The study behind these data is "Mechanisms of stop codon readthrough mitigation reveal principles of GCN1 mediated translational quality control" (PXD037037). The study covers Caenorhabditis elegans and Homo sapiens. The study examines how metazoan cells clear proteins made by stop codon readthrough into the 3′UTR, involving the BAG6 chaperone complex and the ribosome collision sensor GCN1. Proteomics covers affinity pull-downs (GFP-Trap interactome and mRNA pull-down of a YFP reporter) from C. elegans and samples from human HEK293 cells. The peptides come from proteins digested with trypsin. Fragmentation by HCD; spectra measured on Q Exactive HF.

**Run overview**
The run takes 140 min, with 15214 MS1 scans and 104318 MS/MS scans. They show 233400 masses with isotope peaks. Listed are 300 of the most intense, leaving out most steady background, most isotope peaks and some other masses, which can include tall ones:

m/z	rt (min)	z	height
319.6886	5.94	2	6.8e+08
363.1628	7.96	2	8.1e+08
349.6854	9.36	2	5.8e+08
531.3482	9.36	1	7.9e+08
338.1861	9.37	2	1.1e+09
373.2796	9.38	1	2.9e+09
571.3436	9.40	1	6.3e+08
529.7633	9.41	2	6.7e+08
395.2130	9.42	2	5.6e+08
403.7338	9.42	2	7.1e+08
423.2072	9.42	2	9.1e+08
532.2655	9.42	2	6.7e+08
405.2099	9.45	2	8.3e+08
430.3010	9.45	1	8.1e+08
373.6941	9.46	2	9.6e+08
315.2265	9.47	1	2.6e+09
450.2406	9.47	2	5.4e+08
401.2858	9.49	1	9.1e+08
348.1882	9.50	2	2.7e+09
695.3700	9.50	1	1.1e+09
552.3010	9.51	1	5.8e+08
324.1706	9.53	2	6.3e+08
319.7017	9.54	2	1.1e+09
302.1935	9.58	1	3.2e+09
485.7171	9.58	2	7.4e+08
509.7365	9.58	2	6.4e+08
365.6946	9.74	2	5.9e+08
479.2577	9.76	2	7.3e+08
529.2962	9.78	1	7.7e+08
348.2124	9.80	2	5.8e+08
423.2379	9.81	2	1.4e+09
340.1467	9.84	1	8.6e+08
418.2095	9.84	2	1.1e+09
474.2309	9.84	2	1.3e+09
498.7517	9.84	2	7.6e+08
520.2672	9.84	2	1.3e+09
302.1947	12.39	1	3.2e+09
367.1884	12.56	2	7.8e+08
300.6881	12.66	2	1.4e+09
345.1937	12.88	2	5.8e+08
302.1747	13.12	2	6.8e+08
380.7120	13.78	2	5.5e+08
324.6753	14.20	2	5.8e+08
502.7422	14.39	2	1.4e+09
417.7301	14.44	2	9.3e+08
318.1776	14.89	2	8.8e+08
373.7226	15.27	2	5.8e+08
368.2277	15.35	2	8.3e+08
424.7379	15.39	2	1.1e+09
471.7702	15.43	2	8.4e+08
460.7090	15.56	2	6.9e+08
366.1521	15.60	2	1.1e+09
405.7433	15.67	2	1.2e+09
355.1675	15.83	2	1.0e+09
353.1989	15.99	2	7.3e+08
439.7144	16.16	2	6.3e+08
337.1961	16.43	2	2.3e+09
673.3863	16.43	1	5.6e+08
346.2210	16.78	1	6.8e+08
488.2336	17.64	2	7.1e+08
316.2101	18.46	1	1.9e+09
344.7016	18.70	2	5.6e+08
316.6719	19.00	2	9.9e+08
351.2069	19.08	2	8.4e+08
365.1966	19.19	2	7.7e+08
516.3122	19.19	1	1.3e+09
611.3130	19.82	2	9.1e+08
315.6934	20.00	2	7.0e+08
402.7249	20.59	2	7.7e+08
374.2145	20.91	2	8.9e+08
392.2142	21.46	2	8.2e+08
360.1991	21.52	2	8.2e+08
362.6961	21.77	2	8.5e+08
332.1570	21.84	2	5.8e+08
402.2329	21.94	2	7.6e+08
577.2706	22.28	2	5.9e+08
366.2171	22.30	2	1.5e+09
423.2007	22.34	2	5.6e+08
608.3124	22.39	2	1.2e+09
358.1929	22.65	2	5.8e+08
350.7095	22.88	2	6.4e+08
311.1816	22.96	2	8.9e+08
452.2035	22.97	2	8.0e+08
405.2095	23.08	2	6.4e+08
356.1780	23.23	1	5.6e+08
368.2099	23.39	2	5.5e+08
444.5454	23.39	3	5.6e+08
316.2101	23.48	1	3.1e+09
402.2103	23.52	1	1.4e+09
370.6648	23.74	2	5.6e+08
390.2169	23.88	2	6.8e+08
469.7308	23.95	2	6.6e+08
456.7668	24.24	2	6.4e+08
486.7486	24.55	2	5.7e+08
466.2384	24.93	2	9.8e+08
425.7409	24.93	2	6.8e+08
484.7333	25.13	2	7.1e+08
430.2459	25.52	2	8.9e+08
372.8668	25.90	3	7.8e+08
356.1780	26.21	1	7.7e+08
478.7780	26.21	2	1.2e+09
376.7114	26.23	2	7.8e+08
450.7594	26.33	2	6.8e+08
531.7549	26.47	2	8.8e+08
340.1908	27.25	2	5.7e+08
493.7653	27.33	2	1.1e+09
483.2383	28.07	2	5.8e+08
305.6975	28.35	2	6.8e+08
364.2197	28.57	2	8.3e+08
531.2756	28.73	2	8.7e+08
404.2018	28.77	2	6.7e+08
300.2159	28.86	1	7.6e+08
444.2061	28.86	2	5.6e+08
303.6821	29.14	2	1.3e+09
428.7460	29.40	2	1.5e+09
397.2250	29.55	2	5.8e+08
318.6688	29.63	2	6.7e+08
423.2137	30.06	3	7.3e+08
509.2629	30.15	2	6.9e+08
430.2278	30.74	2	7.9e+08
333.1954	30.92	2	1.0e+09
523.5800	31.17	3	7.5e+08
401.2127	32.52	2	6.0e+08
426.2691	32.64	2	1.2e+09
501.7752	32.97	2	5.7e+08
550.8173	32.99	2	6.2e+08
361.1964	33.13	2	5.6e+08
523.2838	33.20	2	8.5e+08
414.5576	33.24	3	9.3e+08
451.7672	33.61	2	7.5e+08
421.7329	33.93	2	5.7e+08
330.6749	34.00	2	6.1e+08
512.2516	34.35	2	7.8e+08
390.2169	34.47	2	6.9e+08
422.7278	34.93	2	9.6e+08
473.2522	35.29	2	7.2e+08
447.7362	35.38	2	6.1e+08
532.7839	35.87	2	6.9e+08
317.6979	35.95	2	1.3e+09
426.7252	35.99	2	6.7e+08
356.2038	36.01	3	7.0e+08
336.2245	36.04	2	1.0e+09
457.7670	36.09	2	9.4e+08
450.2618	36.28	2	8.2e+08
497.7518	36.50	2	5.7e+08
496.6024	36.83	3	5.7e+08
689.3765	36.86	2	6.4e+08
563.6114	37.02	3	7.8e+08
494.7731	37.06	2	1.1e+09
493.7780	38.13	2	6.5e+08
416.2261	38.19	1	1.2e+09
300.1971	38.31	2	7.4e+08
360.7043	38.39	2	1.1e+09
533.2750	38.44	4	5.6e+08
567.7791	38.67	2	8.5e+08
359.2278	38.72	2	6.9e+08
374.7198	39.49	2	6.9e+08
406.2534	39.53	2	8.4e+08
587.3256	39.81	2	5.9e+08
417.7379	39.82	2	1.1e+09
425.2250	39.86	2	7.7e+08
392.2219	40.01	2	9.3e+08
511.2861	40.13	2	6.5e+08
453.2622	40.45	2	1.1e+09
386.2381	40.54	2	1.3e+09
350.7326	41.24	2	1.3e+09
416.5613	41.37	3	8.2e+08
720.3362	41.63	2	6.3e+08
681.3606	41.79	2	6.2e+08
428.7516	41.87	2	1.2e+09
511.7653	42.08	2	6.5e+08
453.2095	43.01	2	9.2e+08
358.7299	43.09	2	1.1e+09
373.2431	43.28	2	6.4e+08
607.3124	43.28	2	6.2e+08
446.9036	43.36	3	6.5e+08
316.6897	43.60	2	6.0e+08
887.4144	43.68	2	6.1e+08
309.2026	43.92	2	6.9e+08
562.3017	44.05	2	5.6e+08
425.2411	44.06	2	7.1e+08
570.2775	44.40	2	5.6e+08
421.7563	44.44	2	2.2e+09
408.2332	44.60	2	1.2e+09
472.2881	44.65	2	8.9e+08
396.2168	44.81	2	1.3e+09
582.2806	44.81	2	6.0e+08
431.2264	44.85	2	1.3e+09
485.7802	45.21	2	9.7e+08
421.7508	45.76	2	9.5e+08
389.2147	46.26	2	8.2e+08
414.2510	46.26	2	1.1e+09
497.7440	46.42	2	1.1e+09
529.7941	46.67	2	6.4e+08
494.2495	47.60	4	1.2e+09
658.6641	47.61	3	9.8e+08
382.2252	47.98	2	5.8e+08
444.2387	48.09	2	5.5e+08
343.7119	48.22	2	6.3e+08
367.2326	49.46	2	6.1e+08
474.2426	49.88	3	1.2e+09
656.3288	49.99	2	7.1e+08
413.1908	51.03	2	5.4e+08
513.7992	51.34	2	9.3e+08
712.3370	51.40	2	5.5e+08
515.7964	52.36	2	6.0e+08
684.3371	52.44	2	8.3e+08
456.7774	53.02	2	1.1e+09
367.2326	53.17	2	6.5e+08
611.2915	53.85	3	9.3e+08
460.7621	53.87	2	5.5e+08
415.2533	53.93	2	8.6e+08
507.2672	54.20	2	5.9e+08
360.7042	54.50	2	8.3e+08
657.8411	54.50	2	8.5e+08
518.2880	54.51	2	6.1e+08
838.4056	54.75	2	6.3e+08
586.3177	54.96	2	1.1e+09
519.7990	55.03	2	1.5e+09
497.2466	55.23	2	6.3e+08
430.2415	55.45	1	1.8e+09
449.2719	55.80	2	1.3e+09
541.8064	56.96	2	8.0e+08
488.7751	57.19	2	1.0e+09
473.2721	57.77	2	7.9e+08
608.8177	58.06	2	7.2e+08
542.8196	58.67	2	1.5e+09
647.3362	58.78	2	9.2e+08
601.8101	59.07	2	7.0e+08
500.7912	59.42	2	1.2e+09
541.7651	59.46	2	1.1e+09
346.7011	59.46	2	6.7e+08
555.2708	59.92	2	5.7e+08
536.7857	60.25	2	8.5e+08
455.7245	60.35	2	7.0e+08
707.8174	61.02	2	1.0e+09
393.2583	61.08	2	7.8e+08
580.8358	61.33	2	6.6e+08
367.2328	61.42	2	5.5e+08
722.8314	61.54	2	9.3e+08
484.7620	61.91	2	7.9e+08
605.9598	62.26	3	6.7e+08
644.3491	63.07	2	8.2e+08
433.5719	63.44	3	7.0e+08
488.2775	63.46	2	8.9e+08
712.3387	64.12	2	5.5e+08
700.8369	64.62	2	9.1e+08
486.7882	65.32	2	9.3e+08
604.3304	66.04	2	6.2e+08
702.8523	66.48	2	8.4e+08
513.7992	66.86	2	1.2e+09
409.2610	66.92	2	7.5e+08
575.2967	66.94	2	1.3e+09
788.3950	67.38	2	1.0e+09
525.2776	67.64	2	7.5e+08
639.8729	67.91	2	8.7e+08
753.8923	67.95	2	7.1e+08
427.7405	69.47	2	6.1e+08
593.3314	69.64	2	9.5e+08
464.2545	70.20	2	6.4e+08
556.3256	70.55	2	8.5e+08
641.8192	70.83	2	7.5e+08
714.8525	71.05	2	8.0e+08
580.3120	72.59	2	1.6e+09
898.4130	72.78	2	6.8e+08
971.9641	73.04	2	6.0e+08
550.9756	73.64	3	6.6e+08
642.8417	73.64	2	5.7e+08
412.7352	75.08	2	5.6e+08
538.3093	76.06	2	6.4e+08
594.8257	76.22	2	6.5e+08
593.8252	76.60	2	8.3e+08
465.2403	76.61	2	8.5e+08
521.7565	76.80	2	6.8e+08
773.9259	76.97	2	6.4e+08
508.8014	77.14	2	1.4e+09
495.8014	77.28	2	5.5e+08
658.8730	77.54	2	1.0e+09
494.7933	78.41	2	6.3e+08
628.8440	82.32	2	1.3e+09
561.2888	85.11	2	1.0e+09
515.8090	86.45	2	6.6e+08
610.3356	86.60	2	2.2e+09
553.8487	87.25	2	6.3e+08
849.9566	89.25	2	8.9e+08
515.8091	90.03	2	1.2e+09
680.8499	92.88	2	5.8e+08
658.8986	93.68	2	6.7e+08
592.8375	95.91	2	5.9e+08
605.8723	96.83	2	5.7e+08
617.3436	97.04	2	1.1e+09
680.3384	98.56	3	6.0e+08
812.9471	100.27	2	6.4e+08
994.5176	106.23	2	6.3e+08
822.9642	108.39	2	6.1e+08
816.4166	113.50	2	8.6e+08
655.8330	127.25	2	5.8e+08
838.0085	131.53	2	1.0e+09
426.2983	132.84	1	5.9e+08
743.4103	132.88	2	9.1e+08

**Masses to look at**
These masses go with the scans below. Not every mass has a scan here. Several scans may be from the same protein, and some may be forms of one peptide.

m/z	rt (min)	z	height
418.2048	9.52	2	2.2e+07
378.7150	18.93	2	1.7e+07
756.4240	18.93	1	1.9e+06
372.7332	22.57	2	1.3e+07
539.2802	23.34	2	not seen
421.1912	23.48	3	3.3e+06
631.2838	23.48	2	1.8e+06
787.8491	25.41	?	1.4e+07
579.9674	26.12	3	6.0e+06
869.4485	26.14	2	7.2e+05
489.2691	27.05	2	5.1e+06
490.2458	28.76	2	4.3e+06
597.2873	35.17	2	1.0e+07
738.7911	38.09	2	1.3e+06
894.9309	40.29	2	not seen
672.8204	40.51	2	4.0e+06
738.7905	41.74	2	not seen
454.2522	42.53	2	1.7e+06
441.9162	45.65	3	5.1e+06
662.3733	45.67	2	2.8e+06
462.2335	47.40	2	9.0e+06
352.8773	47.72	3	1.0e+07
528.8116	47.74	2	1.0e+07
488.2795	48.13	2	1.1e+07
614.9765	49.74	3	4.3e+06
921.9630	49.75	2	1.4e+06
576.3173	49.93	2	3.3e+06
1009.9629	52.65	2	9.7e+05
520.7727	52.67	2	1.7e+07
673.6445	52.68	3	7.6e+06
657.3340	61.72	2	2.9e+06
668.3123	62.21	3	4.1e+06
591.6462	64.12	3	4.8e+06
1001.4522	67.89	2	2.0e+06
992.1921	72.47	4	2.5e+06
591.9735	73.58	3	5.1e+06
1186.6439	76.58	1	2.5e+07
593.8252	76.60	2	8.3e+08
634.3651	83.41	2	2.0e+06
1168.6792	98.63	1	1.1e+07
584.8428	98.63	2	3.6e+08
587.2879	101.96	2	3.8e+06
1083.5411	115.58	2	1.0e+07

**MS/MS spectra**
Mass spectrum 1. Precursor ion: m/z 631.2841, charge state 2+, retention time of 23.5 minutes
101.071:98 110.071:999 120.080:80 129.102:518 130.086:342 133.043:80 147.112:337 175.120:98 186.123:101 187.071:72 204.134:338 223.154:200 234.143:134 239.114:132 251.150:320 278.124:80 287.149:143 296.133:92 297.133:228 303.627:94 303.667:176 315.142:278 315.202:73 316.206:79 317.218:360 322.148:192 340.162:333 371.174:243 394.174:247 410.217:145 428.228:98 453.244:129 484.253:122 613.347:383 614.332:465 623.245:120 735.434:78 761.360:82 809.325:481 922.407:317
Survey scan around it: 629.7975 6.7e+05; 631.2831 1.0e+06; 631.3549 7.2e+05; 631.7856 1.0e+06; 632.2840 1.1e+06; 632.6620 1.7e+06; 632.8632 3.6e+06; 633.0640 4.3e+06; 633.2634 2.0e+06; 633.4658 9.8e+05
Peptide call: TTHLWNDC(cam)SK
Confidence: 99%
Ion assignments: y1 = 147.112 | y2 = 234.143 | y3 = 394.174 | y5 = 623.245 | y6 = 809.325 | y7 = 922.407 | b3 = 340.162 | b4 = 453.244 | y1-18 = 129.102 | y1-17 = 130.086 | b3-18 = 322.148 | int(HL-28) = 223.154 | int(TH) = 239.114 | int(HL) = 251.150 | H immonium = 110.071 | C(cam) immonium = 133.043

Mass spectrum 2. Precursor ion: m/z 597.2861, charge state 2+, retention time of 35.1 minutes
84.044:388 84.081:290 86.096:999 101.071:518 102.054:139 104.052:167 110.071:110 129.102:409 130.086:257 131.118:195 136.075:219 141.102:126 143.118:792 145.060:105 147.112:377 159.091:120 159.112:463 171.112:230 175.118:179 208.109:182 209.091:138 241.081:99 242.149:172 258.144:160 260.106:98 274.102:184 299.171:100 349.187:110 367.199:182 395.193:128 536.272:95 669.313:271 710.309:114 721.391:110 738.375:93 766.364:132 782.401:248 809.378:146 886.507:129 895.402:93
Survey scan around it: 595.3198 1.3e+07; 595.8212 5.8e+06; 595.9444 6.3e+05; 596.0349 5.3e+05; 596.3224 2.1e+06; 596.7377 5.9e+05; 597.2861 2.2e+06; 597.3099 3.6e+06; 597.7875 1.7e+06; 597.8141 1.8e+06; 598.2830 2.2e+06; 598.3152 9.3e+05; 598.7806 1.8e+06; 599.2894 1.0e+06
Peptide call: GIQETEEM(ox)LK
Confidence: 99%
Ion assignments: y1 = 147.112 | y4 = 536.272 | y6 = 766.364 | y7 = 895.402 | b2 = 171.112 | b3 = 299.171 | y1-18 = 129.102 | y1-17 = 130.086 | a2 = 143.118 | E-18 immonium = 84.044 | K-17 immonium = 84.081 | L/I immonium = 86.096 | Q immonium = 101.071 | E immonium = 102.054 | M immonium = 104.052

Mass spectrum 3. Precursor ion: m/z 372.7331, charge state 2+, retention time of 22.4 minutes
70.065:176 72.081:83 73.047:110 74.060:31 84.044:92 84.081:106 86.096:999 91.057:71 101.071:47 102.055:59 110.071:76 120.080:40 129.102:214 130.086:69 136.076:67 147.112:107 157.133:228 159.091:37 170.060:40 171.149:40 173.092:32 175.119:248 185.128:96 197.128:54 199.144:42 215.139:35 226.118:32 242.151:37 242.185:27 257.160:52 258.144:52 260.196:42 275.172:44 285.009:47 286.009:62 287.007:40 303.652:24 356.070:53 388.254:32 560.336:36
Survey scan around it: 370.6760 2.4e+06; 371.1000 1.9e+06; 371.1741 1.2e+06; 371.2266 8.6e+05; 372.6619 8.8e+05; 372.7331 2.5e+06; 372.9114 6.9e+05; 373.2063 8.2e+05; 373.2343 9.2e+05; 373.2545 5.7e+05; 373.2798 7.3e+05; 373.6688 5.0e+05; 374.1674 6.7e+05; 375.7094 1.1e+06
Peptide call: LATALQK
Confidence: 60%
Could also be: another sequence or form, probability 40%
Ion assignments: y1 = 147.112 | y2 = 275.172 | y3 = 388.254 | y5 = 560.336 | b2 = 185.128 | y1-18 = 129.102 | y1-17 = 130.086 | y2-18 = 257.160 | y2-17 = 258.144 | a2 = 157.133 | int(AT) = 173.092 | int(LQ) = 242.151 | T immonium = 74.060 | Q-17 immonium = 84.044 | K-17 immonium = 84.081 | L/I immonium = 86.096 | Q immonium = 101.071

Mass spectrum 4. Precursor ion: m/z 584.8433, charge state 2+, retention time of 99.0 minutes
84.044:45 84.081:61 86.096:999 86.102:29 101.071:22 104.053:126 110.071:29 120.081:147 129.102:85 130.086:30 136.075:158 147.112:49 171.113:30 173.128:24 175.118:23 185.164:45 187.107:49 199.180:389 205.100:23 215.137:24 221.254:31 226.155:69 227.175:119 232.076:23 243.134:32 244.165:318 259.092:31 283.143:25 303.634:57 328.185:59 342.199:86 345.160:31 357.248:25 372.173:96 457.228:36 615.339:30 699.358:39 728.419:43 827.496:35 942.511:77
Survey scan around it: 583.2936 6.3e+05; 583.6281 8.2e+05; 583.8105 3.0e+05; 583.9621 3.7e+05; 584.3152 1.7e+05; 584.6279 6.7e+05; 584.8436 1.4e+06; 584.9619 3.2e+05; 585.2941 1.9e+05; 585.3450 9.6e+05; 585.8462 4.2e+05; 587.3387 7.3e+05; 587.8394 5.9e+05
Peptide call: ILDVLEEIPK
Confidence: 99%
Ion assignments: y1 = 147.112 | y2 = 244.165 | y3 = 357.248 | y5 = 615.339 | y6 = 728.419 | y7 = 827.496 | y8 = 942.511 | b2 = 227.175 | b3 = 342.199 | y1-18 = 129.102 | y1-17 = 130.086 | y2-18 = 226.155 | a2 = 199.180 | int(LE-28) = 215.137 | int(LE) = 243.134 | int(EE) = 259.092 | int(LDV) = 328.185 | int(LEE) = 372.173 | int(DVLE) = 457.228 | E-18 immonium = 84.044 | K-17 immonium = 84.081 | L/I immonium = 86.096

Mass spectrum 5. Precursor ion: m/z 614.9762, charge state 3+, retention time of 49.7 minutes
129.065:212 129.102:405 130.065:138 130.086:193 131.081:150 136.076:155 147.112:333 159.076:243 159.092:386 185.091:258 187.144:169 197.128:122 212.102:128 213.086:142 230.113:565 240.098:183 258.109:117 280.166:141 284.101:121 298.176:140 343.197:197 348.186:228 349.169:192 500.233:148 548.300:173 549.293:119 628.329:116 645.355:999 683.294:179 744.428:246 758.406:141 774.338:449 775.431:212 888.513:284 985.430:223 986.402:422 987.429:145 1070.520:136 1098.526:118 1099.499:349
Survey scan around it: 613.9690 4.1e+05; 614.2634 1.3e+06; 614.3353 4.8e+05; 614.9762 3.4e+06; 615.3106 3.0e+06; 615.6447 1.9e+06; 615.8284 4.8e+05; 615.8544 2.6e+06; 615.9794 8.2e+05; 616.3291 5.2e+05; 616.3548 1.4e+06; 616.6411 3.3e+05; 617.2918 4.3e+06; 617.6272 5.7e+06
Peptide call: GASGTREDPN(deam)LVPSISNK
Confidence: 95%
Ion assignments: y1 = 147.112 | y2^2 = 131.081 | y3 = 348.186 | y5 = 548.300 | y6 = 645.355 | y7 = 744.428 | b2 = 129.065 | b8 = 774.338 | b10 = 986.402 | b11 = 1099.499 | y1-18 = 129.102 | y1-17 = 130.086 | y6-17 = 628.329 | int(AS) = 159.076 | int(PS) = 185.091 | int(VP) = 197.128 | int(DP) = 213.086 | int(PSI-18) = 280.166 | int(PSI) = 298.176

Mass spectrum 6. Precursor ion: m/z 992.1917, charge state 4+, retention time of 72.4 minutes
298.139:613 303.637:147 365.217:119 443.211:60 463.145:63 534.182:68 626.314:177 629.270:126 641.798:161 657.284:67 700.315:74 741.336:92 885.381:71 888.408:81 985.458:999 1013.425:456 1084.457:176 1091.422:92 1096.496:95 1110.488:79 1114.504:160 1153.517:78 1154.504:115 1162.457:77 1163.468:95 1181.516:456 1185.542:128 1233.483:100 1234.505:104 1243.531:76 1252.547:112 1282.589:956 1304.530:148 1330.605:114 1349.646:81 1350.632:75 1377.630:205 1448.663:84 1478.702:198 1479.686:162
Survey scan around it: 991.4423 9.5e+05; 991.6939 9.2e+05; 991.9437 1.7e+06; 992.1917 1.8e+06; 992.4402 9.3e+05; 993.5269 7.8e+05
Peptide call: LEAEGEAM(ox)EDAAAPGDDRGGTQEPAPVPAEPFDNTTYK with an M+3 precursor
Confidence: 70%
Could also be: LEAEGEAM(ox)EDAAAPGDDRGGTQ(deam)EPAPVPAEPFDNTTYK with an M+2 precursor, probability 20%
A deamidated peptide is hard to tell from a heavier isotope of the unmodified one.
Ion assignments (first sequence): y5 = 626.314 | y6 = 741.336 | y7 = 888.408 | y8 = 985.458 | y9 = 1114.504 | y10 = 1185.542 | y11 = 1282.589 | y11^2 = 641.798 | y13 = 1478.702 | b4 = 443.211 | b6 = 629.270 | b7 = 700.315 | b10 = 1091.422 | b11 = 1162.457 | b12 = 1233.483 | b13 = 1304.530 | y9-18 = 1096.496 | b25-17^2 = 1234.505 | int(EPA) = 298.139 | int(PAPV) = 365.217 | int(AM(ox)ED) = 463.145 | int(PAEPFD) = 657.284 | b11 iso1 = 1163.468

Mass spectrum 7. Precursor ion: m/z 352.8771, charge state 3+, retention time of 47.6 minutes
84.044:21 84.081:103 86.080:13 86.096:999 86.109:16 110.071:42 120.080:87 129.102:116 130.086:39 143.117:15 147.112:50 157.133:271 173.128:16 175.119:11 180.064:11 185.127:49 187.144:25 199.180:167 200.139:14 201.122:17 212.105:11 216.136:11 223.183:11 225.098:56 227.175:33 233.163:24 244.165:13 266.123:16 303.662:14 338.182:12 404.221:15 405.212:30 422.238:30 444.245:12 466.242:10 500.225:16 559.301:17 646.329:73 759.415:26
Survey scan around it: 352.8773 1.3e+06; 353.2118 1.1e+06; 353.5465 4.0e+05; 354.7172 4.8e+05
Peptide call: ALLLSHQFK
Confidence: 99%
Ion assignments: y1 = 147.112 | y3 = 422.238 | y4 = 559.301 | y5 = 646.329 | y6 = 759.415 | b2 = 185.127 | y1-18 = 129.102 | y1-17 = 130.086 | y3-17 = 405.212 | a2 = 157.133 | int(LS-28) = 173.128 | int(LL-28) = 199.180 | int(LS) = 201.122 | int(SH) = 225.098 | int(LL) = 227.175 | int(HQ) = 266.123 | int(LSH) = 338.182 | int(LSHQ) = 466.242 | int(SHQF) = 500.225 | Q-17 immonium = 84.044 | K-17 immonium = 84.081 | L/I immonium = 86.096 | H immonium = 110.071 | F immonium = 120.080

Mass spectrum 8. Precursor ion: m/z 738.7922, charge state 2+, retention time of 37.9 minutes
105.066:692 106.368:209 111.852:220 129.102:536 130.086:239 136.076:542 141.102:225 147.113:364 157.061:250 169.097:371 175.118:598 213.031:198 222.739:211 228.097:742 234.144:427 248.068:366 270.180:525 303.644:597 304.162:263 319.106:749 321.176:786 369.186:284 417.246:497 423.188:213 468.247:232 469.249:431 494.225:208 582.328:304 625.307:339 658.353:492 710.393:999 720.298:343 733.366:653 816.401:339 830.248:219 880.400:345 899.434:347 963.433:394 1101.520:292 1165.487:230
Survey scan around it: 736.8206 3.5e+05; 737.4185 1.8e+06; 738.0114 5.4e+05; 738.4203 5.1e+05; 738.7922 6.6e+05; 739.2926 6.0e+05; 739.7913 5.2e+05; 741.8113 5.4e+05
Peptide call: SC(cam)AM(ox)MM(ox)GC(cam)VIER
Confidence: 50%
Could also be: SC(cam)AMM(ox)M(ox)GC(cam)VIER, probability 45%
The peaks do not settle the modification site.
Ion assignments (first sequence): y1 = 175.118 | y2 = 304.162 | y3 = 417.246 | y6 = 733.366 | y7 = 880.400 | b2 = 248.068 | b3 = 319.106 | y7-64 = 816.401

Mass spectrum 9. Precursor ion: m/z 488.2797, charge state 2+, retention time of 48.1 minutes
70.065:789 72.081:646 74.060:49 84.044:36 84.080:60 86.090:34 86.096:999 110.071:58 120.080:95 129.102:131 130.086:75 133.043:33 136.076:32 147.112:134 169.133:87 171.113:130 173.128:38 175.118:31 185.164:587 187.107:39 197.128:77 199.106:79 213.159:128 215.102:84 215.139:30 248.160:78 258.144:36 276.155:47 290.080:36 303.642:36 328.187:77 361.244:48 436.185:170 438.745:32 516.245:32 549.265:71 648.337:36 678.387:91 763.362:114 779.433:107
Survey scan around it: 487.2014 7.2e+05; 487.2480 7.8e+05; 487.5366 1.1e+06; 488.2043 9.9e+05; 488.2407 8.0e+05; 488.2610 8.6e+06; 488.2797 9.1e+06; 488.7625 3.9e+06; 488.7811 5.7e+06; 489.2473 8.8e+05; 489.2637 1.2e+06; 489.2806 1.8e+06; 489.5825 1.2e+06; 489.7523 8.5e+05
Peptide call: VPTSMVLTK
Confidence: 99%
Ion assignments: y1 = 147.112 | y2 = 248.160 | y3 = 361.244 | y6 = 678.387 | y7 = 779.433 | y8^2 = 438.745 | b2 = 197.128 | b5 = 516.245 | y1-18 = 129.102 | y1-17 = 130.086 | a2 = 169.133 | int(PT-28) = 171.113 | int(PT) = 199.106 | int(LT) = 215.139 | P immonium = 70.065 | V immonium = 72.081 | T immonium = 74.060 | K-17 immonium = 84.080 | L/I immonium = 86.096
Likely co-fragmented peptide: LVDVIC(cam)EK, 2+, precursor 488.26. Ions: b2 = 213.159 | y2 = 276.155 | b3 = 328.187 | y3 = 436.185 | y4 = 549.265 | y5 = 648.337 | y6 = 763.362

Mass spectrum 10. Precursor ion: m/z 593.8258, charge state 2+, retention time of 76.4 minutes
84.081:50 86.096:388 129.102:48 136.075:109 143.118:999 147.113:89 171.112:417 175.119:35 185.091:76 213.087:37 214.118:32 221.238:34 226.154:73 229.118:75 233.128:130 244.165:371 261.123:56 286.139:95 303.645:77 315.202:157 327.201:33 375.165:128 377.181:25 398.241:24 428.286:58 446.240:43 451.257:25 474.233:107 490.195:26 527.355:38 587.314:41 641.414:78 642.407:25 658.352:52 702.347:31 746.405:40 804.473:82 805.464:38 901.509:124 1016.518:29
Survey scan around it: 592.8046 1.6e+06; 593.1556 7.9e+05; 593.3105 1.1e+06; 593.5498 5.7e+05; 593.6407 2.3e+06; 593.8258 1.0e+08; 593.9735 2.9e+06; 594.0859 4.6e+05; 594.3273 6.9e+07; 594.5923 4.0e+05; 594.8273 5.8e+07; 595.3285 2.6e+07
Peptide call: GLDPYNVLAPK
Confidence: 99%
Ion assignments: y1 = 147.113 | y2 = 244.165 | y3 = 315.202 | y4 = 428.286 | y5 = 527.355 | y8 = 901.509 | y8^2 = 451.257 | b2 = 171.112 | b3 = 286.139 | y1-18 = 129.102 | y2-18 = 226.154 | a2 = 143.118 | int(DP-28) = 185.091 | int(DP) = 213.087 | int(NV) = 214.118 | int(LD) = 229.118 | int(PY-28) = 233.128 | int(PY) = 261.123 | int(NVL) = 327.201 | int(PYN) = 375.165 | int(YNV) = 377.181 | int(NVLA) = 398.241 | int(PYNV) = 474.233 | int(DPYN) = 490.195 | int(PYNVL) = 587.314 | int(PYNVLA) = 658.352 | K-17 immonium = 84.081 | L/I immonium = 86.096 | Y immonium = 136.075

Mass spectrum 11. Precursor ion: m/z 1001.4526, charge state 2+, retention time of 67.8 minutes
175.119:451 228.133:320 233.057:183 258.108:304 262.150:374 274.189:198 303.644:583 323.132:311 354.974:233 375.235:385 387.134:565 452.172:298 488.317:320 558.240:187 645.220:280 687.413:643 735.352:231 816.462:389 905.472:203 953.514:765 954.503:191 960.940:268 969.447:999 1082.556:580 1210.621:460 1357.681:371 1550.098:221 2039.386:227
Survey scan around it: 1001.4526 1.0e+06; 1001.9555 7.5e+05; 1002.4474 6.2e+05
Peptide call: (pyro)-QM(ox)QEEFQEHEAQLLSR
Confidence: 99%
Ion assignments: y1 = 175.119 | y2 = 262.150 | y3 = 375.235 | y4 = 488.317 | y6 = 687.413 | y7 = 816.462 | y8 = 953.514 | y9 = 1082.556 | y10 = 1210.621 | y11 = 1357.681 | b3 = 387.134 | b5 = 645.220 | y12-17^2 = 735.352 | b3-64 = 323.132 | prec-64^2 = 969.447 | int(QE) = 258.108

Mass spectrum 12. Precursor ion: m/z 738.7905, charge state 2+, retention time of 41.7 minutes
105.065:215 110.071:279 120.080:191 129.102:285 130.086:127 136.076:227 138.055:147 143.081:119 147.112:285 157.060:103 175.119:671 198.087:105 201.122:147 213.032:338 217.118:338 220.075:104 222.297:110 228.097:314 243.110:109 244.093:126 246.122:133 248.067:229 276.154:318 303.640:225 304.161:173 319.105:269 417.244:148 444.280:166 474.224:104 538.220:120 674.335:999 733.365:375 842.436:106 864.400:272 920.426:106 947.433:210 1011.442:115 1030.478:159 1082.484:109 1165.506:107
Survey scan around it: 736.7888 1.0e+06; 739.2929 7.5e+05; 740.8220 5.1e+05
Peptide call: SC(cam)AM(ox)M(ox)MGC(cam)VIER
Confidence: 95%
Ion assignments: y1 = 175.119 | y2 = 304.161 | y3 = 417.244 | y6 = 733.365 | y7 = 864.400 | y8 = 1011.442 | b2 = 248.067 | b3 = 319.105 | y10-64 = 1165.506 | a2 = 220.075

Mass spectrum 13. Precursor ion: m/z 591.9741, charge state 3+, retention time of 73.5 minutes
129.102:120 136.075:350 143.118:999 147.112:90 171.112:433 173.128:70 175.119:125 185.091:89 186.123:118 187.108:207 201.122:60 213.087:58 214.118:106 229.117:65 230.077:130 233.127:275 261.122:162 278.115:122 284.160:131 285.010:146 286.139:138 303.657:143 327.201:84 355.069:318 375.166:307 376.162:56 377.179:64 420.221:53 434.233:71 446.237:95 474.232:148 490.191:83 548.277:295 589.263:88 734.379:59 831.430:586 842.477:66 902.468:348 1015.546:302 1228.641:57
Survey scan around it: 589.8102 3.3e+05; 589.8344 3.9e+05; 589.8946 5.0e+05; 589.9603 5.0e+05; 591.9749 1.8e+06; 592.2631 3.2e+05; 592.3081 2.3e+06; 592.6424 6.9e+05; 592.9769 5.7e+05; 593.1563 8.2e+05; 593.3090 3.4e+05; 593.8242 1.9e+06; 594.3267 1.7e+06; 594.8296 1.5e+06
Compared with scan 10, this peptide measures about 587.26 Da heavier. Shared peaks include scan 10's b2 and b3. Shifted by that mass: scan 10's y1 to 734.379 (y7 here), y2 to 831.430 (y8 here), y3 to 902.468 (y9 here), y4 to 1015.546 (y10 here).
Peptide call: GLDPYNVLAPK(cm)GASGTR
Confidence: 75%
Could also be: another sequence or form, probability 25%
Ion assignments: y1 = 175.119 | y4 = 420.221 | y6 = 548.277 | y7 = 734.379 | y8 = 831.430 | y9 = 902.468 | y10 = 1015.546 | b2 = 171.112 | b3 = 286.139 | y5-17 = 474.232 | a2 = 143.118 | int(DP-28) = 185.091 | int(NV-28) = 186.123 | int(LD-28) = 201.122 | int(DP) = 213.087 | int(NV) = 214.118 | int(LD) = 229.117 | int(PY-28) = 233.127 | int(PY) = 261.122 | int(YN) = 278.115 | int(PK(cm)) = 284.160 | int(NVL) = 327.201 | int(PYN) = 375.166 | int(YNV) = 377.179 | int(DPYN) = 490.191 | Y immonium = 136.075

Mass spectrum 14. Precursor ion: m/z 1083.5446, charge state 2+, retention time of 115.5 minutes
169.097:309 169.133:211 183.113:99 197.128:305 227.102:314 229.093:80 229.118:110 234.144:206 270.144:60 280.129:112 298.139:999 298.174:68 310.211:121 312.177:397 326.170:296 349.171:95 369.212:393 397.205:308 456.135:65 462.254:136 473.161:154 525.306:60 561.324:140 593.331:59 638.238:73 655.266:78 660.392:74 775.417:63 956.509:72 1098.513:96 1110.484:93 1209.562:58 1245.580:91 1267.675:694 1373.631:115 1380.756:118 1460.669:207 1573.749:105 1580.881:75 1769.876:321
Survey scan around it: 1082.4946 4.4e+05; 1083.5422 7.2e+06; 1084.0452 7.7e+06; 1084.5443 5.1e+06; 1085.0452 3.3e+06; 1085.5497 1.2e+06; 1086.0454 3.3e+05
Peptide call: APEVPVISGAFC(cam)YDVVLDSK
Confidence: 99%
Ion assignments: y2 = 234.144 | y3 = 349.171 | y4 = 462.254 | y5 = 561.324 | y6 = 660.392 | y7 = 775.417 | y9 = 1098.513 | y10 = 1245.580 | y12 = 1373.631 | y13 = 1460.669 | y14 = 1573.749 | y16 = 1769.876 | b2 = 169.097 | b3 = 298.139 | b4 = 397.205 | b6 = 593.331 | b3-18 = 280.129 | a3 = 270.144 | a4 = 369.212 | int(VP-28) = 169.133 | int(VP) = 197.128 | int(PE) = 227.102 | int(EV) = 229.118 | int(PVI) = 310.211 | int(PEV) = 326.170 | int(PVISGA) = 525.306
Likely co-fragmented peptide: NNEDISIIPPLFTVSVDHR, 2+, precursor 1083.56. Ions: b2 = 229.093 | y2 = 312.177 | b4 = 473.161 | y11 = 1267.675 | y12 = 1380.756 | y14 = 1580.881

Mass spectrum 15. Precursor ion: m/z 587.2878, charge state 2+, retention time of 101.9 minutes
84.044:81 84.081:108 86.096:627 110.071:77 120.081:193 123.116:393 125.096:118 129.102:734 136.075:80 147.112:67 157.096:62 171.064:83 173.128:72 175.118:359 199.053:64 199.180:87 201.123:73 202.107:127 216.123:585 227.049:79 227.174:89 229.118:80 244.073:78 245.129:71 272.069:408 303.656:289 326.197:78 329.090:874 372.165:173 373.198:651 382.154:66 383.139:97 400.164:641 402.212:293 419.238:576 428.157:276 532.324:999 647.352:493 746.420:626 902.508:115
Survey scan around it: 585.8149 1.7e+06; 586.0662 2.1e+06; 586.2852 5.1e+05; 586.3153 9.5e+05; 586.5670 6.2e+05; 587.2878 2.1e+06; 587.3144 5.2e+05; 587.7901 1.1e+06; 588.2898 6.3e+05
Peptide call: C(cam)Q(-nh3)GVVDIPFR
Confidence: 90%
Ion assignments: y1 = 175.118 | y3 = 419.238 | y4 = 532.324 | y5 = 647.352 | y6 = 746.420 | y8 = 902.508 | b2 = 272.069 | b3 = 329.090 | b4 = 428.157 | y3-17 = 402.212 | a2 = 244.073 | a4 = 400.164 | int(GV-28) = 129.102 | int(GV) = 157.096 | int(DI-28) = 201.123 | int(DI) = 229.118 | int(PF) = 245.129 | L/I immonium = 86.096 | F immonium = 120.081

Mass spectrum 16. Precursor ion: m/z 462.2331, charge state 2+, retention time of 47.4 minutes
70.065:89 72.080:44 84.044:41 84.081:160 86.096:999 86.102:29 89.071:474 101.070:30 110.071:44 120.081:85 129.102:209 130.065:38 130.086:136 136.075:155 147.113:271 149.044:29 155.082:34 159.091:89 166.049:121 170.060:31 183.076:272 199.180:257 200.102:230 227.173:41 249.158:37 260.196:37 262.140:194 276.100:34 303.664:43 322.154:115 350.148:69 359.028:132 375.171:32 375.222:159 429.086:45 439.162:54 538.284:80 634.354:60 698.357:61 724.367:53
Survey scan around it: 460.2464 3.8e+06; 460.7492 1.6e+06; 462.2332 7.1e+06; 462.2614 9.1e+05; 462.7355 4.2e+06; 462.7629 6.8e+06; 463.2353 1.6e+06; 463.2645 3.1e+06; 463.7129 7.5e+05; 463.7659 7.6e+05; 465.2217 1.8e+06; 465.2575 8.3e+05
Peptide call: AQWYLDK
Confidence: 99%
Ion assignments: y1 = 147.113 | y2 = 262.140 | y3 = 375.222 | y4 = 538.284 | y5 = 724.367 | b2 = 200.102 | y1-18 = 129.102 | y1-17 = 130.086 | b2-17 = 183.076 | int(WY-28) = 322.154 | int(WY) = 350.148 | Q-17 immonium = 84.044 | K-17 immonium = 84.081 | L/I immonium = 86.096 | Q immonium = 101.070 | Y immonium = 136.075 | W immonium = 159.091

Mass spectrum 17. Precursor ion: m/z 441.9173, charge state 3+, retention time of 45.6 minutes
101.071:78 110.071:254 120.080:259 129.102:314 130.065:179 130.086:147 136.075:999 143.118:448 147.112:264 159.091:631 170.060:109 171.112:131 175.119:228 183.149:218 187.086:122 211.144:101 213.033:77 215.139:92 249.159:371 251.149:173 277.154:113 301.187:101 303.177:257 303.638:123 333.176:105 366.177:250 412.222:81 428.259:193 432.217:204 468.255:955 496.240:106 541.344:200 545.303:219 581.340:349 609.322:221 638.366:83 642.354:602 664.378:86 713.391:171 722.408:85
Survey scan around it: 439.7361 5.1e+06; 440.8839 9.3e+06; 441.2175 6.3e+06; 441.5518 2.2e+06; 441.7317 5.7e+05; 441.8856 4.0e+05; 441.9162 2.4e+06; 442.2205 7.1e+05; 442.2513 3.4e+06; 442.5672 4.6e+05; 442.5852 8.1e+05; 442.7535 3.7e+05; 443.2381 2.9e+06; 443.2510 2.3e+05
Peptide call: RPVDITPLEQR
Confidence: 99%
Ion assignments: y1 = 175.119 | y2 = 303.177 | y3 = 432.217 | y4 = 545.303 | y5 = 642.354 | b4 = 468.255 | b5 = 581.340 | b6-18 = 664.378 | Q immonium = 101.071

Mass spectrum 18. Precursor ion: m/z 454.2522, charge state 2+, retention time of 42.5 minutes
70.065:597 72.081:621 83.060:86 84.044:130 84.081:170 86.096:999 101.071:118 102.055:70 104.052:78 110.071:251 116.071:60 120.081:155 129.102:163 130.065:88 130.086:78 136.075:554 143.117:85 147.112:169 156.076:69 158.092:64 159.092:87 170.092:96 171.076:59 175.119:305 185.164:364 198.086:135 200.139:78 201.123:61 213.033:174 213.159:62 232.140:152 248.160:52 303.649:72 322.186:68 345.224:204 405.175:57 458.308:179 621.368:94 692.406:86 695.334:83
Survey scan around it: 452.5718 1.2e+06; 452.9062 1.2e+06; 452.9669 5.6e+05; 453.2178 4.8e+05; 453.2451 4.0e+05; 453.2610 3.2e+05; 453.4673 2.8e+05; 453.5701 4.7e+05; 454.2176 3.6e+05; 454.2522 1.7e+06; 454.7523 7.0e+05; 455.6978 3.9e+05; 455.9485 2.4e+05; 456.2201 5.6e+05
Peptide call: QSAYLLGR
Confidence: 98%
Ion assignments: y1 = 175.119 | y2 = 232.140 | y3 = 345.224 | y4 = 458.308 | y5 = 621.368 | y6 = 692.406 | y1-17 = 158.092 | b2-18 = 198.086 | a1 = 101.071 | Q-17 immonium = 84.044 | L/I immonium = 86.096 | Y immonium = 136.075

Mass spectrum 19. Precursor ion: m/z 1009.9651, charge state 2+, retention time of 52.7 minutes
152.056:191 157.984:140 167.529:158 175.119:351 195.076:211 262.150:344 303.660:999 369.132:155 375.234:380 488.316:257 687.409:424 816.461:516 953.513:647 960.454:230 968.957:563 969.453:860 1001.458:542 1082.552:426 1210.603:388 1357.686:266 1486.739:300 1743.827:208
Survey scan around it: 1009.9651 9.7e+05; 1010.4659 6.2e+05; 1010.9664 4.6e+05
Against scan 11, this peptide measures about 17.03 Da heavier. The peaks in common include scan 11's y3, y4, y6, y7, y8, y9, y10 and y11.
Peptide call: QM(ox)QEEFQEHEAQLLSR
Confidence: 99%
Ion assignments: y1 = 175.119 | y2 = 262.150 | y3 = 375.234 | y4 = 488.316 | y6 = 687.409 | y7 = 816.461 | y8 = 953.513 | y9 = 1082.552 | y10 = 1210.603 | y11 = 1357.686 | y12 = 1486.739 | y14 = 1743.827 | prec-17^2 = 1001.458

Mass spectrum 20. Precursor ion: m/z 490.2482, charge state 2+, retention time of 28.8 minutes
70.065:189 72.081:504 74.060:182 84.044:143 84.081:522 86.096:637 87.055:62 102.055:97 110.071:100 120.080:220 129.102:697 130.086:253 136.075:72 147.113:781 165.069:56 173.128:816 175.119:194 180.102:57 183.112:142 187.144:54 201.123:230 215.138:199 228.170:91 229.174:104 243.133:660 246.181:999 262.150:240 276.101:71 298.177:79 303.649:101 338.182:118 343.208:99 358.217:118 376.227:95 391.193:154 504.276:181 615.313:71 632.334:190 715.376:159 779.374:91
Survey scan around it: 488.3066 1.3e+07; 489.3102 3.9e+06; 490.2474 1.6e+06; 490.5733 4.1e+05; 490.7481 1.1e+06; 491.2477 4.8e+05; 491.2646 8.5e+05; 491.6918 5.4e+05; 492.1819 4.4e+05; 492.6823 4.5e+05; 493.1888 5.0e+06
Peptide call: SLM(ox)QLESR
Confidence: 99%
Ion assignments: y1 = 175.119 | y2 = 262.150 | y3 = 391.193 | y4 = 504.276 | y5 = 632.334 | y6 = 779.374 | b2 = 201.123 | y5-17 = 615.313 | y6-64 = 715.376 | b2-18 = 183.112 | a2 = 173.128 | E-18 immonium = 84.044 | L/I immonium = 86.096 | E immonium = 102.055

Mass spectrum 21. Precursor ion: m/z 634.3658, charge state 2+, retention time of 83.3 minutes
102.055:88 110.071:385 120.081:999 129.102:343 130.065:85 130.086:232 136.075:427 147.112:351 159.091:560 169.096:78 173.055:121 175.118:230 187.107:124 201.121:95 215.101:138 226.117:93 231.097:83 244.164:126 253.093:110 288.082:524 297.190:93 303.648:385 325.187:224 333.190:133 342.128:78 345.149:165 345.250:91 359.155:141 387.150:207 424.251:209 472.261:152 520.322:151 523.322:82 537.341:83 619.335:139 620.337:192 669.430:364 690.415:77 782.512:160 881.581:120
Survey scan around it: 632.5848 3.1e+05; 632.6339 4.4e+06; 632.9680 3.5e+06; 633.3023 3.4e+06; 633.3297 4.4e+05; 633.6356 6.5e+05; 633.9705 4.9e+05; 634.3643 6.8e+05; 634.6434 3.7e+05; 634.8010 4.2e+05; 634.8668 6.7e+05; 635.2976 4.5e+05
Peptide call: DGDVVLPAGVVVK
Confidence: 99%
Ion assignments: y1 = 147.112 | y3 = 345.250 | y7 = 669.430 | y8 = 782.512 | y9 = 881.581 | b2 = 173.055 | b3 = 288.082 | b4 = 387.150 | y1-18 = 129.102 | y1-17 = 130.086 | a4 = 359.155 | int(PAG) = 226.117 | int(PAGV) = 325.187 | int(PAGVV) = 424.251 | int(PAGVVV) = 523.322

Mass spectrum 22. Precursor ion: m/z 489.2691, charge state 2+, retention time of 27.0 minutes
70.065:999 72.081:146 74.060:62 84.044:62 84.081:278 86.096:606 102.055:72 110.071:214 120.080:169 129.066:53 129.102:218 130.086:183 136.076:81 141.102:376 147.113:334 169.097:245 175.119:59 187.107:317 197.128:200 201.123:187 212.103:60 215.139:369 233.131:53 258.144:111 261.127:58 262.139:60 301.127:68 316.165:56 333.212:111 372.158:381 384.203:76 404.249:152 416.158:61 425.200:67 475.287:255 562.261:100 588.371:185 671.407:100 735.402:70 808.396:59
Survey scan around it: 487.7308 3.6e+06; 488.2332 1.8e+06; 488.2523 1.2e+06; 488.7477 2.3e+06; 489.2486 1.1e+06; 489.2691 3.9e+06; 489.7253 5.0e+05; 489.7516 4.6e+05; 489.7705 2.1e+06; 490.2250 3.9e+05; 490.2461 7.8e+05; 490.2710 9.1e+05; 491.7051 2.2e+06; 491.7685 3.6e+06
Peptide call: EIM(ox)LAAK(cm)K
Confidence: 75%
Could also be: another sequence or form, probability 25%
Ion assignments: y1 = 147.113 | y2 = 333.212 | y3 = 404.249 | y4 = 475.287 | y5 = 588.371 | y6 = 735.402 | y1-18 = 129.102 | y1-17 = 130.086 | y6-64 = 671.407 | b3-18 = 372.158 | a1 = 102.055 | a2 = 215.139 | E-18 immonium = 84.044 | K-17 immonium = 84.081 | L/I immonium = 86.096

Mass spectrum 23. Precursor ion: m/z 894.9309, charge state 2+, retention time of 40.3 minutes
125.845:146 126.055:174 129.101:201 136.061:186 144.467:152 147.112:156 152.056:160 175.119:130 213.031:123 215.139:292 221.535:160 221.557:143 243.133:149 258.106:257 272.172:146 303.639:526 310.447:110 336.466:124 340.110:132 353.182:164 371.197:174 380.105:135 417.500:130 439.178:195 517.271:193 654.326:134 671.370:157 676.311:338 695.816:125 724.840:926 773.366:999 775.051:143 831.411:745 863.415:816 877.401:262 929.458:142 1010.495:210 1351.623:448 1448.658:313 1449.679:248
Peptide call: ELPPPEDDQLHSSAPR with an M+1 precursor
Confidence: 99%
Ion assignments: y1 = 175.119 | y2 = 272.172 | y5 = 517.271 | y6 = 654.326 | y9 = 1010.495 | y12 = 1351.623 | y12^2 = 676.311 | y13 = 1448.658 | y13^2 = 724.840 | y14^2 = 773.366 | b2 = 243.133 | a2 = 215.139 | int(PPED) = 439.178

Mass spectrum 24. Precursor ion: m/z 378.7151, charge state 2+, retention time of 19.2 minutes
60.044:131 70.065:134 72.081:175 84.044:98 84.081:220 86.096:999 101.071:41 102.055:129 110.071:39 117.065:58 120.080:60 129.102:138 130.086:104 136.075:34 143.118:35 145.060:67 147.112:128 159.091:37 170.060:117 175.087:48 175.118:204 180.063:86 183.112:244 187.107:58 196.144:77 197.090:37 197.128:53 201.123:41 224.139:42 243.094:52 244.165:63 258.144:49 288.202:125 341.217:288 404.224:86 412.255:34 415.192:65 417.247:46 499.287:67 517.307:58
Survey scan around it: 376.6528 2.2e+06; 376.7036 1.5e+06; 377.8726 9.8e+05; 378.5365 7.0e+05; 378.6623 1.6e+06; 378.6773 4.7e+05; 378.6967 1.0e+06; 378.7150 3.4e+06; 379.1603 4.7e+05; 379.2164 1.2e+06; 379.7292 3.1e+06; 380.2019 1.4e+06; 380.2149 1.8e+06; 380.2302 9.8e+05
Peptide call: SGLSAPPK
Confidence: 99%
Ion assignments: y1 = 147.112 | y2 = 244.165 | y3 = 341.217 | y4 = 412.255 | y5 = 499.287 | b2 = 145.060 | b3 = 258.144 | y1-18 = 129.102 | y1-17 = 130.086 | a1 = 60.044 | a2 = 117.065 | int(LS-18) = 183.112 | int(LS) = 201.123 | P immonium = 70.065 | K-17 immonium = 84.081 | L/I immonium = 86.096

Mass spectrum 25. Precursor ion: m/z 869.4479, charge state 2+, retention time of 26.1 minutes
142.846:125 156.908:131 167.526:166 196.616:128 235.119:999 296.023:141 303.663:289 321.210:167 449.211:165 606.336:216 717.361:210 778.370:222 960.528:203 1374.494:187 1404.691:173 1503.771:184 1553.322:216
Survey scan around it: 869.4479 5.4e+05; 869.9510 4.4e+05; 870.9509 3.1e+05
Peptide call: PHVDITDPEKPHQPK
Confidence: 90%
Ion assignments: y5 = 606.336 | y8 = 960.528 | y12 = 1404.691 | y13 = 1503.771 | b2 = 235.119 | b4 = 449.211 | b7 = 778.370 | int(PEKPHQ) = 717.361

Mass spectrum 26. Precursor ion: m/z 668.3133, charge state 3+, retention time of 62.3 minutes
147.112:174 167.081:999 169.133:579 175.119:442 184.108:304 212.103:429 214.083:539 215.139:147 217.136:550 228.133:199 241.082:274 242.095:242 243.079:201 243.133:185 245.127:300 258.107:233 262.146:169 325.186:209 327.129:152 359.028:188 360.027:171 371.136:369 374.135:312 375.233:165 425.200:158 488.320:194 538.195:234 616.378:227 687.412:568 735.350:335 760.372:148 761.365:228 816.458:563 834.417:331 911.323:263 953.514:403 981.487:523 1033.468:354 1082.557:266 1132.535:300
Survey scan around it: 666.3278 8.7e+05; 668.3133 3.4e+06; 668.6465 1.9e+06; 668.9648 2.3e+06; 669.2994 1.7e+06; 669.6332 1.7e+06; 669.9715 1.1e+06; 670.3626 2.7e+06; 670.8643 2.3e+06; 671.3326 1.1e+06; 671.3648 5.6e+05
Against scan 19, the neutral mass is about 16.00 Da lighter. Shared peaks include that scan's y1, y2, y3, y4, y6, y7, y8 and y9.
Peptide call: QMQEEFQEHEAQLLSR
Confidence: 99%
Ion assignments: y1 = 175.119 | y2 = 262.146 | y3 = 375.233 | y4 = 488.320 | y5 = 616.378 | y6 = 687.412 | y7 = 816.458 | y8 = 953.514 | y9 = 1082.557 | y2-17 = 245.127 | y12-17^2 = 735.350 | b2-18 = 242.095 | b2-17 = 243.079 | b3-17 = 371.136

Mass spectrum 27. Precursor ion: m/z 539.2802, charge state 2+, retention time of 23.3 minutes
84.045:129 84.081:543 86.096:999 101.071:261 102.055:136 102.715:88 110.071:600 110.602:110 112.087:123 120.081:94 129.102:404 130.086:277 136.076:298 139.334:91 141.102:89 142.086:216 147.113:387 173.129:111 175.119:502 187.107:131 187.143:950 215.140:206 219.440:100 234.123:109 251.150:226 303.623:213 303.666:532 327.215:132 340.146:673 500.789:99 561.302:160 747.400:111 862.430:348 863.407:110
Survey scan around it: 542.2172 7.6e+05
Peptide call: no peptide assigned

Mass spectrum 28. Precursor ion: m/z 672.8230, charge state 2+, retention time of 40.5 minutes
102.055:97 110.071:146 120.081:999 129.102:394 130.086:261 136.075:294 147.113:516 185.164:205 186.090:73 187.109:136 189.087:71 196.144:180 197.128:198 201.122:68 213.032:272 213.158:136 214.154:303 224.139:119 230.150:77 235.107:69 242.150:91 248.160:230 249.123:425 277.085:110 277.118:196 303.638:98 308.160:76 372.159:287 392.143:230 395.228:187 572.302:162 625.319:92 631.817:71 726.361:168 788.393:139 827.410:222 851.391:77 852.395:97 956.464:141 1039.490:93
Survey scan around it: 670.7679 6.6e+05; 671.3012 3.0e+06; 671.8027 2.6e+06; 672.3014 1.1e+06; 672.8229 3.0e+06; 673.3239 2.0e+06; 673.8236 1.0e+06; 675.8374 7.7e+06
Peptide call: QLM(ox)ETTTEFTK
Confidence: 99%
Ion assignments: y1 = 147.113 | y2 = 248.160 | y3 = 395.228 | y5 = 625.319 | y6 = 726.361 | y7 = 827.410 | y8 = 956.464 | b2 = 242.150 | y1-18 = 129.102 | y1-17 = 130.086 | y2-18 = 230.150 | y9-64 = 1039.490 | b2-18 = 224.139 | b3-17 = 372.159 | a2 = 214.154 | int(FT) = 249.123 | int(M(ox)E) = 277.085 | int(EF) = 277.118 | E immonium = 102.055 | F immonium = 120.081

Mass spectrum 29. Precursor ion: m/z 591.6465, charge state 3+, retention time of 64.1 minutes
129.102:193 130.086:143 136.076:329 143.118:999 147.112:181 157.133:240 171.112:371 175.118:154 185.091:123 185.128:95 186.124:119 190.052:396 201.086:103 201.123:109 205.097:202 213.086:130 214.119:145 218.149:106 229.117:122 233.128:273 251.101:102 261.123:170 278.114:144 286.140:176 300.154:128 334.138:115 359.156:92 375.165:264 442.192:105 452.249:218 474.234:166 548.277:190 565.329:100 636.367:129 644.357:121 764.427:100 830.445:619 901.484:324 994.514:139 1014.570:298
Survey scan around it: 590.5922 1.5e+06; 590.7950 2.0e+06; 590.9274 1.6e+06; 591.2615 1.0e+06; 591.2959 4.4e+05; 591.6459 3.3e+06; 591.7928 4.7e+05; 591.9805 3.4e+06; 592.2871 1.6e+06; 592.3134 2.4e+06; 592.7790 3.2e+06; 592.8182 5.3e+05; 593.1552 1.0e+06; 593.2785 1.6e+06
Peptide call: GLDPYNVLAPK(cam)GASGTR
Confidence: 40%
Could also be: another sequence or form, probability 60%
Ion assignments: y1 = 175.118 | y6 = 548.277 | y8 = 830.445 | y9 = 901.484 | y10 = 1014.570 | b2 = 171.112 | b3 = 286.140 | y5-17 = 474.234 | a2 = 143.118 | int(LA-28) = 157.133 | int(DP-28) = 185.091 | int(LA) = 185.128 | int(NV-28) = 186.124 | int(LD-28) = 201.123 | int(DP) = 213.086 | int(NV) = 214.119 | int(LD) = 229.117 | int(PY-28) = 233.128 | int(PY) = 261.123 | int(YN) = 278.114 | int(PYN) = 375.165 | Y immonium = 136.076

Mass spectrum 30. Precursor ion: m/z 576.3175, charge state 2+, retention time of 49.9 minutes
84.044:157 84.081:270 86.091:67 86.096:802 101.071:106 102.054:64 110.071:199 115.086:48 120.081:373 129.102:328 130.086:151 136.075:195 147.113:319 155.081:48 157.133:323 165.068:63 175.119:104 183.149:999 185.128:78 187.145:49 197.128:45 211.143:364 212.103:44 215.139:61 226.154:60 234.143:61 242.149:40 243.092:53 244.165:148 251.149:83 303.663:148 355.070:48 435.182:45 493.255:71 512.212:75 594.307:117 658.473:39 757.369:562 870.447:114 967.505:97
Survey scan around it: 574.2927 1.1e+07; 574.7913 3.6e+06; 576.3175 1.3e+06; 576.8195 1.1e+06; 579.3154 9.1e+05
Peptide call: ALPIYTTSASK
Confidence: 99%
Ion assignments: y1 = 147.113 | y2 = 234.143 | y5 = 493.255 | y6 = 594.307 | y7 = 757.369 | y8 = 870.447 | y9 = 967.505 | b2 = 185.128 | y1-18 = 129.102 | y1-17 = 130.086 | a2 = 157.133 | int(LP-28) = 183.149 | int(LP) = 211.143 | K-17 immonium = 84.081 | L/I immonium = 86.096 | Y immonium = 136.075

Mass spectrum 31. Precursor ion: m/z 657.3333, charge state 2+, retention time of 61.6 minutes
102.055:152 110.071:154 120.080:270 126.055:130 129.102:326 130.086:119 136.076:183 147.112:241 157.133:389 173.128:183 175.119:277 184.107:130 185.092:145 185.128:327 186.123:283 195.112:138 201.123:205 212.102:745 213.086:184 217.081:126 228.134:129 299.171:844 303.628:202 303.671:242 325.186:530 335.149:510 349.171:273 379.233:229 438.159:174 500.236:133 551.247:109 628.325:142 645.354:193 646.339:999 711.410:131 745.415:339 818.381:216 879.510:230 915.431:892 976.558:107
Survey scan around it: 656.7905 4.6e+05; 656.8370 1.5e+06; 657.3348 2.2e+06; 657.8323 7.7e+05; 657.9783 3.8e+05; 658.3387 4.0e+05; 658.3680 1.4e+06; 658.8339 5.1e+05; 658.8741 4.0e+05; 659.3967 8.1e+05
Peptide call: EDPNLVPSISN(deam)K
Confidence: 85%
Could also be: another sequence or form, probability 15%
Ion assignments: y1 = 147.112 | y3 = 349.171 | y6 = 646.339 | y7 = 745.415 | y1-18 = 129.102 | y1-17 = 130.086 | y6-18 = 628.325 | b4-18 = 438.159 | b5-18 = 551.247 | a1 = 102.055 | a2 = 217.081 | int(PNL) = 325.186 | int(PSISN(deam)) = 500.236

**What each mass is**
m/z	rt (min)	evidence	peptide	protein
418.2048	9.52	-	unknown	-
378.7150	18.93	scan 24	SGLSAPPK	NDUFV3
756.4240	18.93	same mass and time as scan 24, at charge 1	SGLSAPPK	NDUFV3
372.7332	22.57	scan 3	LATALQK (uncertain)	-
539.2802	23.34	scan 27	unknown	-
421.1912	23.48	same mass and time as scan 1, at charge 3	TTHLWNDC(cam)SK	MUL1
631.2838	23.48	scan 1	TTHLWNDC(cam)SK	MUL1
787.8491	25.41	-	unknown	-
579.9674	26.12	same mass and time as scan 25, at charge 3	PHVDITDPEKPHQPK	NDUFV3
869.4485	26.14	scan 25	PHVDITDPEKPHQPK	NDUFV3
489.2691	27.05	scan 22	EIM(ox)LAAK(cm)K (uncertain)	COX5B, if the peptide is right
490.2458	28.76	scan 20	SLM(ox)QLESR	EXD2
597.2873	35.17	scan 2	GIQETEEM(ox)LK	MUL1
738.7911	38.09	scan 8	SC(cam)AM(ox)MM(ox)GC(cam)VIER (site uncertain)	MRPL39
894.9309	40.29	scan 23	ELPPPEDDQLHSSAPR with an M+1 precursor	EXD2
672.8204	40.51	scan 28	QLM(ox)ETTTEFTK	CCDC90B
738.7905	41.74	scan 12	SC(cam)AM(ox)M(ox)MGC(cam)VIER	MRPL39
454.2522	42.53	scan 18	QSAYLLGR	SNIP1
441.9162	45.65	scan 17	RPVDITPLEQR	CCDC90B
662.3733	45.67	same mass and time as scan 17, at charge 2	RPVDITPLEQR	CCDC90B
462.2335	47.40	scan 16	AQWYLDK	EXD2
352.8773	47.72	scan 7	ALLLSHQFK	TMEM201
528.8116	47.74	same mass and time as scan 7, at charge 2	ALLLSHQFK	TMEM201
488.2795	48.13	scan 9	VPTSMVLTK	MAVS
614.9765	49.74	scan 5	GASGTREDPN(deam)LVPSISNK	COX5B
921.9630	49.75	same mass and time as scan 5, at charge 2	GASGTREDPN(deam)LVPSISNK	COX5B
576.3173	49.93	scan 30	ALPIYTTSASK	ZDHHC20
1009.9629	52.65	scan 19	QM(ox)QEEFQEHEAQLLSR	MUL1
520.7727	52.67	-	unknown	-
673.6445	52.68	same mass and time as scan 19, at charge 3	QM(ox)QEEFQEHEAQLLSR	MUL1
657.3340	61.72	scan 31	EDPNLVPSISN(deam)K	COX5B
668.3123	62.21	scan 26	QMQEEFQEHEAQLLSR	MUL1
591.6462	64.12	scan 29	GLDPYNVLAPK(cam)GASGTR (only a guess)	COX5B, if the peptide is right
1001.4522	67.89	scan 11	(pyro)-QM(ox)QEEFQEHEAQLLSR	MUL1
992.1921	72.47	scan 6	LEAEGEAM(ox)EDAAAPGDDRGGTQEPAPVPAEPFDNTTYK with an M+3 precursor (uncertain)	NDUFV3
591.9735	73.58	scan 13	GLDPYNVLAPK(cm)GASGTR (uncertain)	COX5B, if the peptide is right
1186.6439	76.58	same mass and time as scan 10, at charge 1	GLDPYNVLAPK	COX5B
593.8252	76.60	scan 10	GLDPYNVLAPK	COX5B
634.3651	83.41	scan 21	DGDVVLPAGVVVK	SNIP1
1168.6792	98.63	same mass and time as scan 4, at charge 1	ILDVLEEIPK	NDUFA5
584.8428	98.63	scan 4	ILDVLEEIPK	NDUFA5
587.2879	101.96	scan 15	C(cam)Q(-nh3)GVVDIPFR	EXD2
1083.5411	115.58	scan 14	APEVPVISGAFC(cam)YDVVLDSK	MRPL39

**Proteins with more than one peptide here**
- Scans 1, 2, 11, 19 and 26: 3 peptides of Mitochondrial ubiquitin ligase activator of NFKB 1 (MUL1, Q969V5, Homo sapiens). These scans cover residues 106-115, 181-190 and 274-289 of its 352 residues.
- Scans 5, 10 and 31: 3 peptides of Cytochrome c oxidase subunit 5B, mitochondrial (COX5B, P10606, Homo sapiens). These scans cover residues 58-86 of its 129 residues. Scans 13, 22 and 29 may belong here too.
- Scans 6, 24 and 25: 3 peptides of Isoform 2 of NADH dehydrogenase [ubiquinone] flavoprotein 3, mitochondrial (NDUFV3, P56181-2, Homo sapiens). These scans cover residues 214-228, 297-304 and 400-437 of its 473 residues.
- Scans 8, 12 and 14: 2 peptides of Large ribosomal subunit protein mL39 (MRPL39, Q9NYK5, Homo sapiens). These scans cover residues 145-156 and 169-188 of its 338 residues.
- Scans 15, 16, 20 and 23: 4 peptides of Exonuclease 3'-5' domain-containing protein 2 (EXD2, Q9NVH0, Homo sapiens). These scans cover residues 52-67, 284-293, 376-382 and 574-581 of its 621 residues.
- Scans 17 and 28: 2 peptides of Coiled-coil domain-containing protein 90B, mitochondrial (CCDC90B, Q9GZT6, Homo sapiens). These scans cover residues 47-57 and 187-197 of its 254 residues.
- Scans 18 and 21: 2 peptides of Smad nuclear-interacting protein 1 (SNIP1, Q8TAD8, Homo sapiens). These scans cover residues 18-30 and 278-285 of its 396 residues.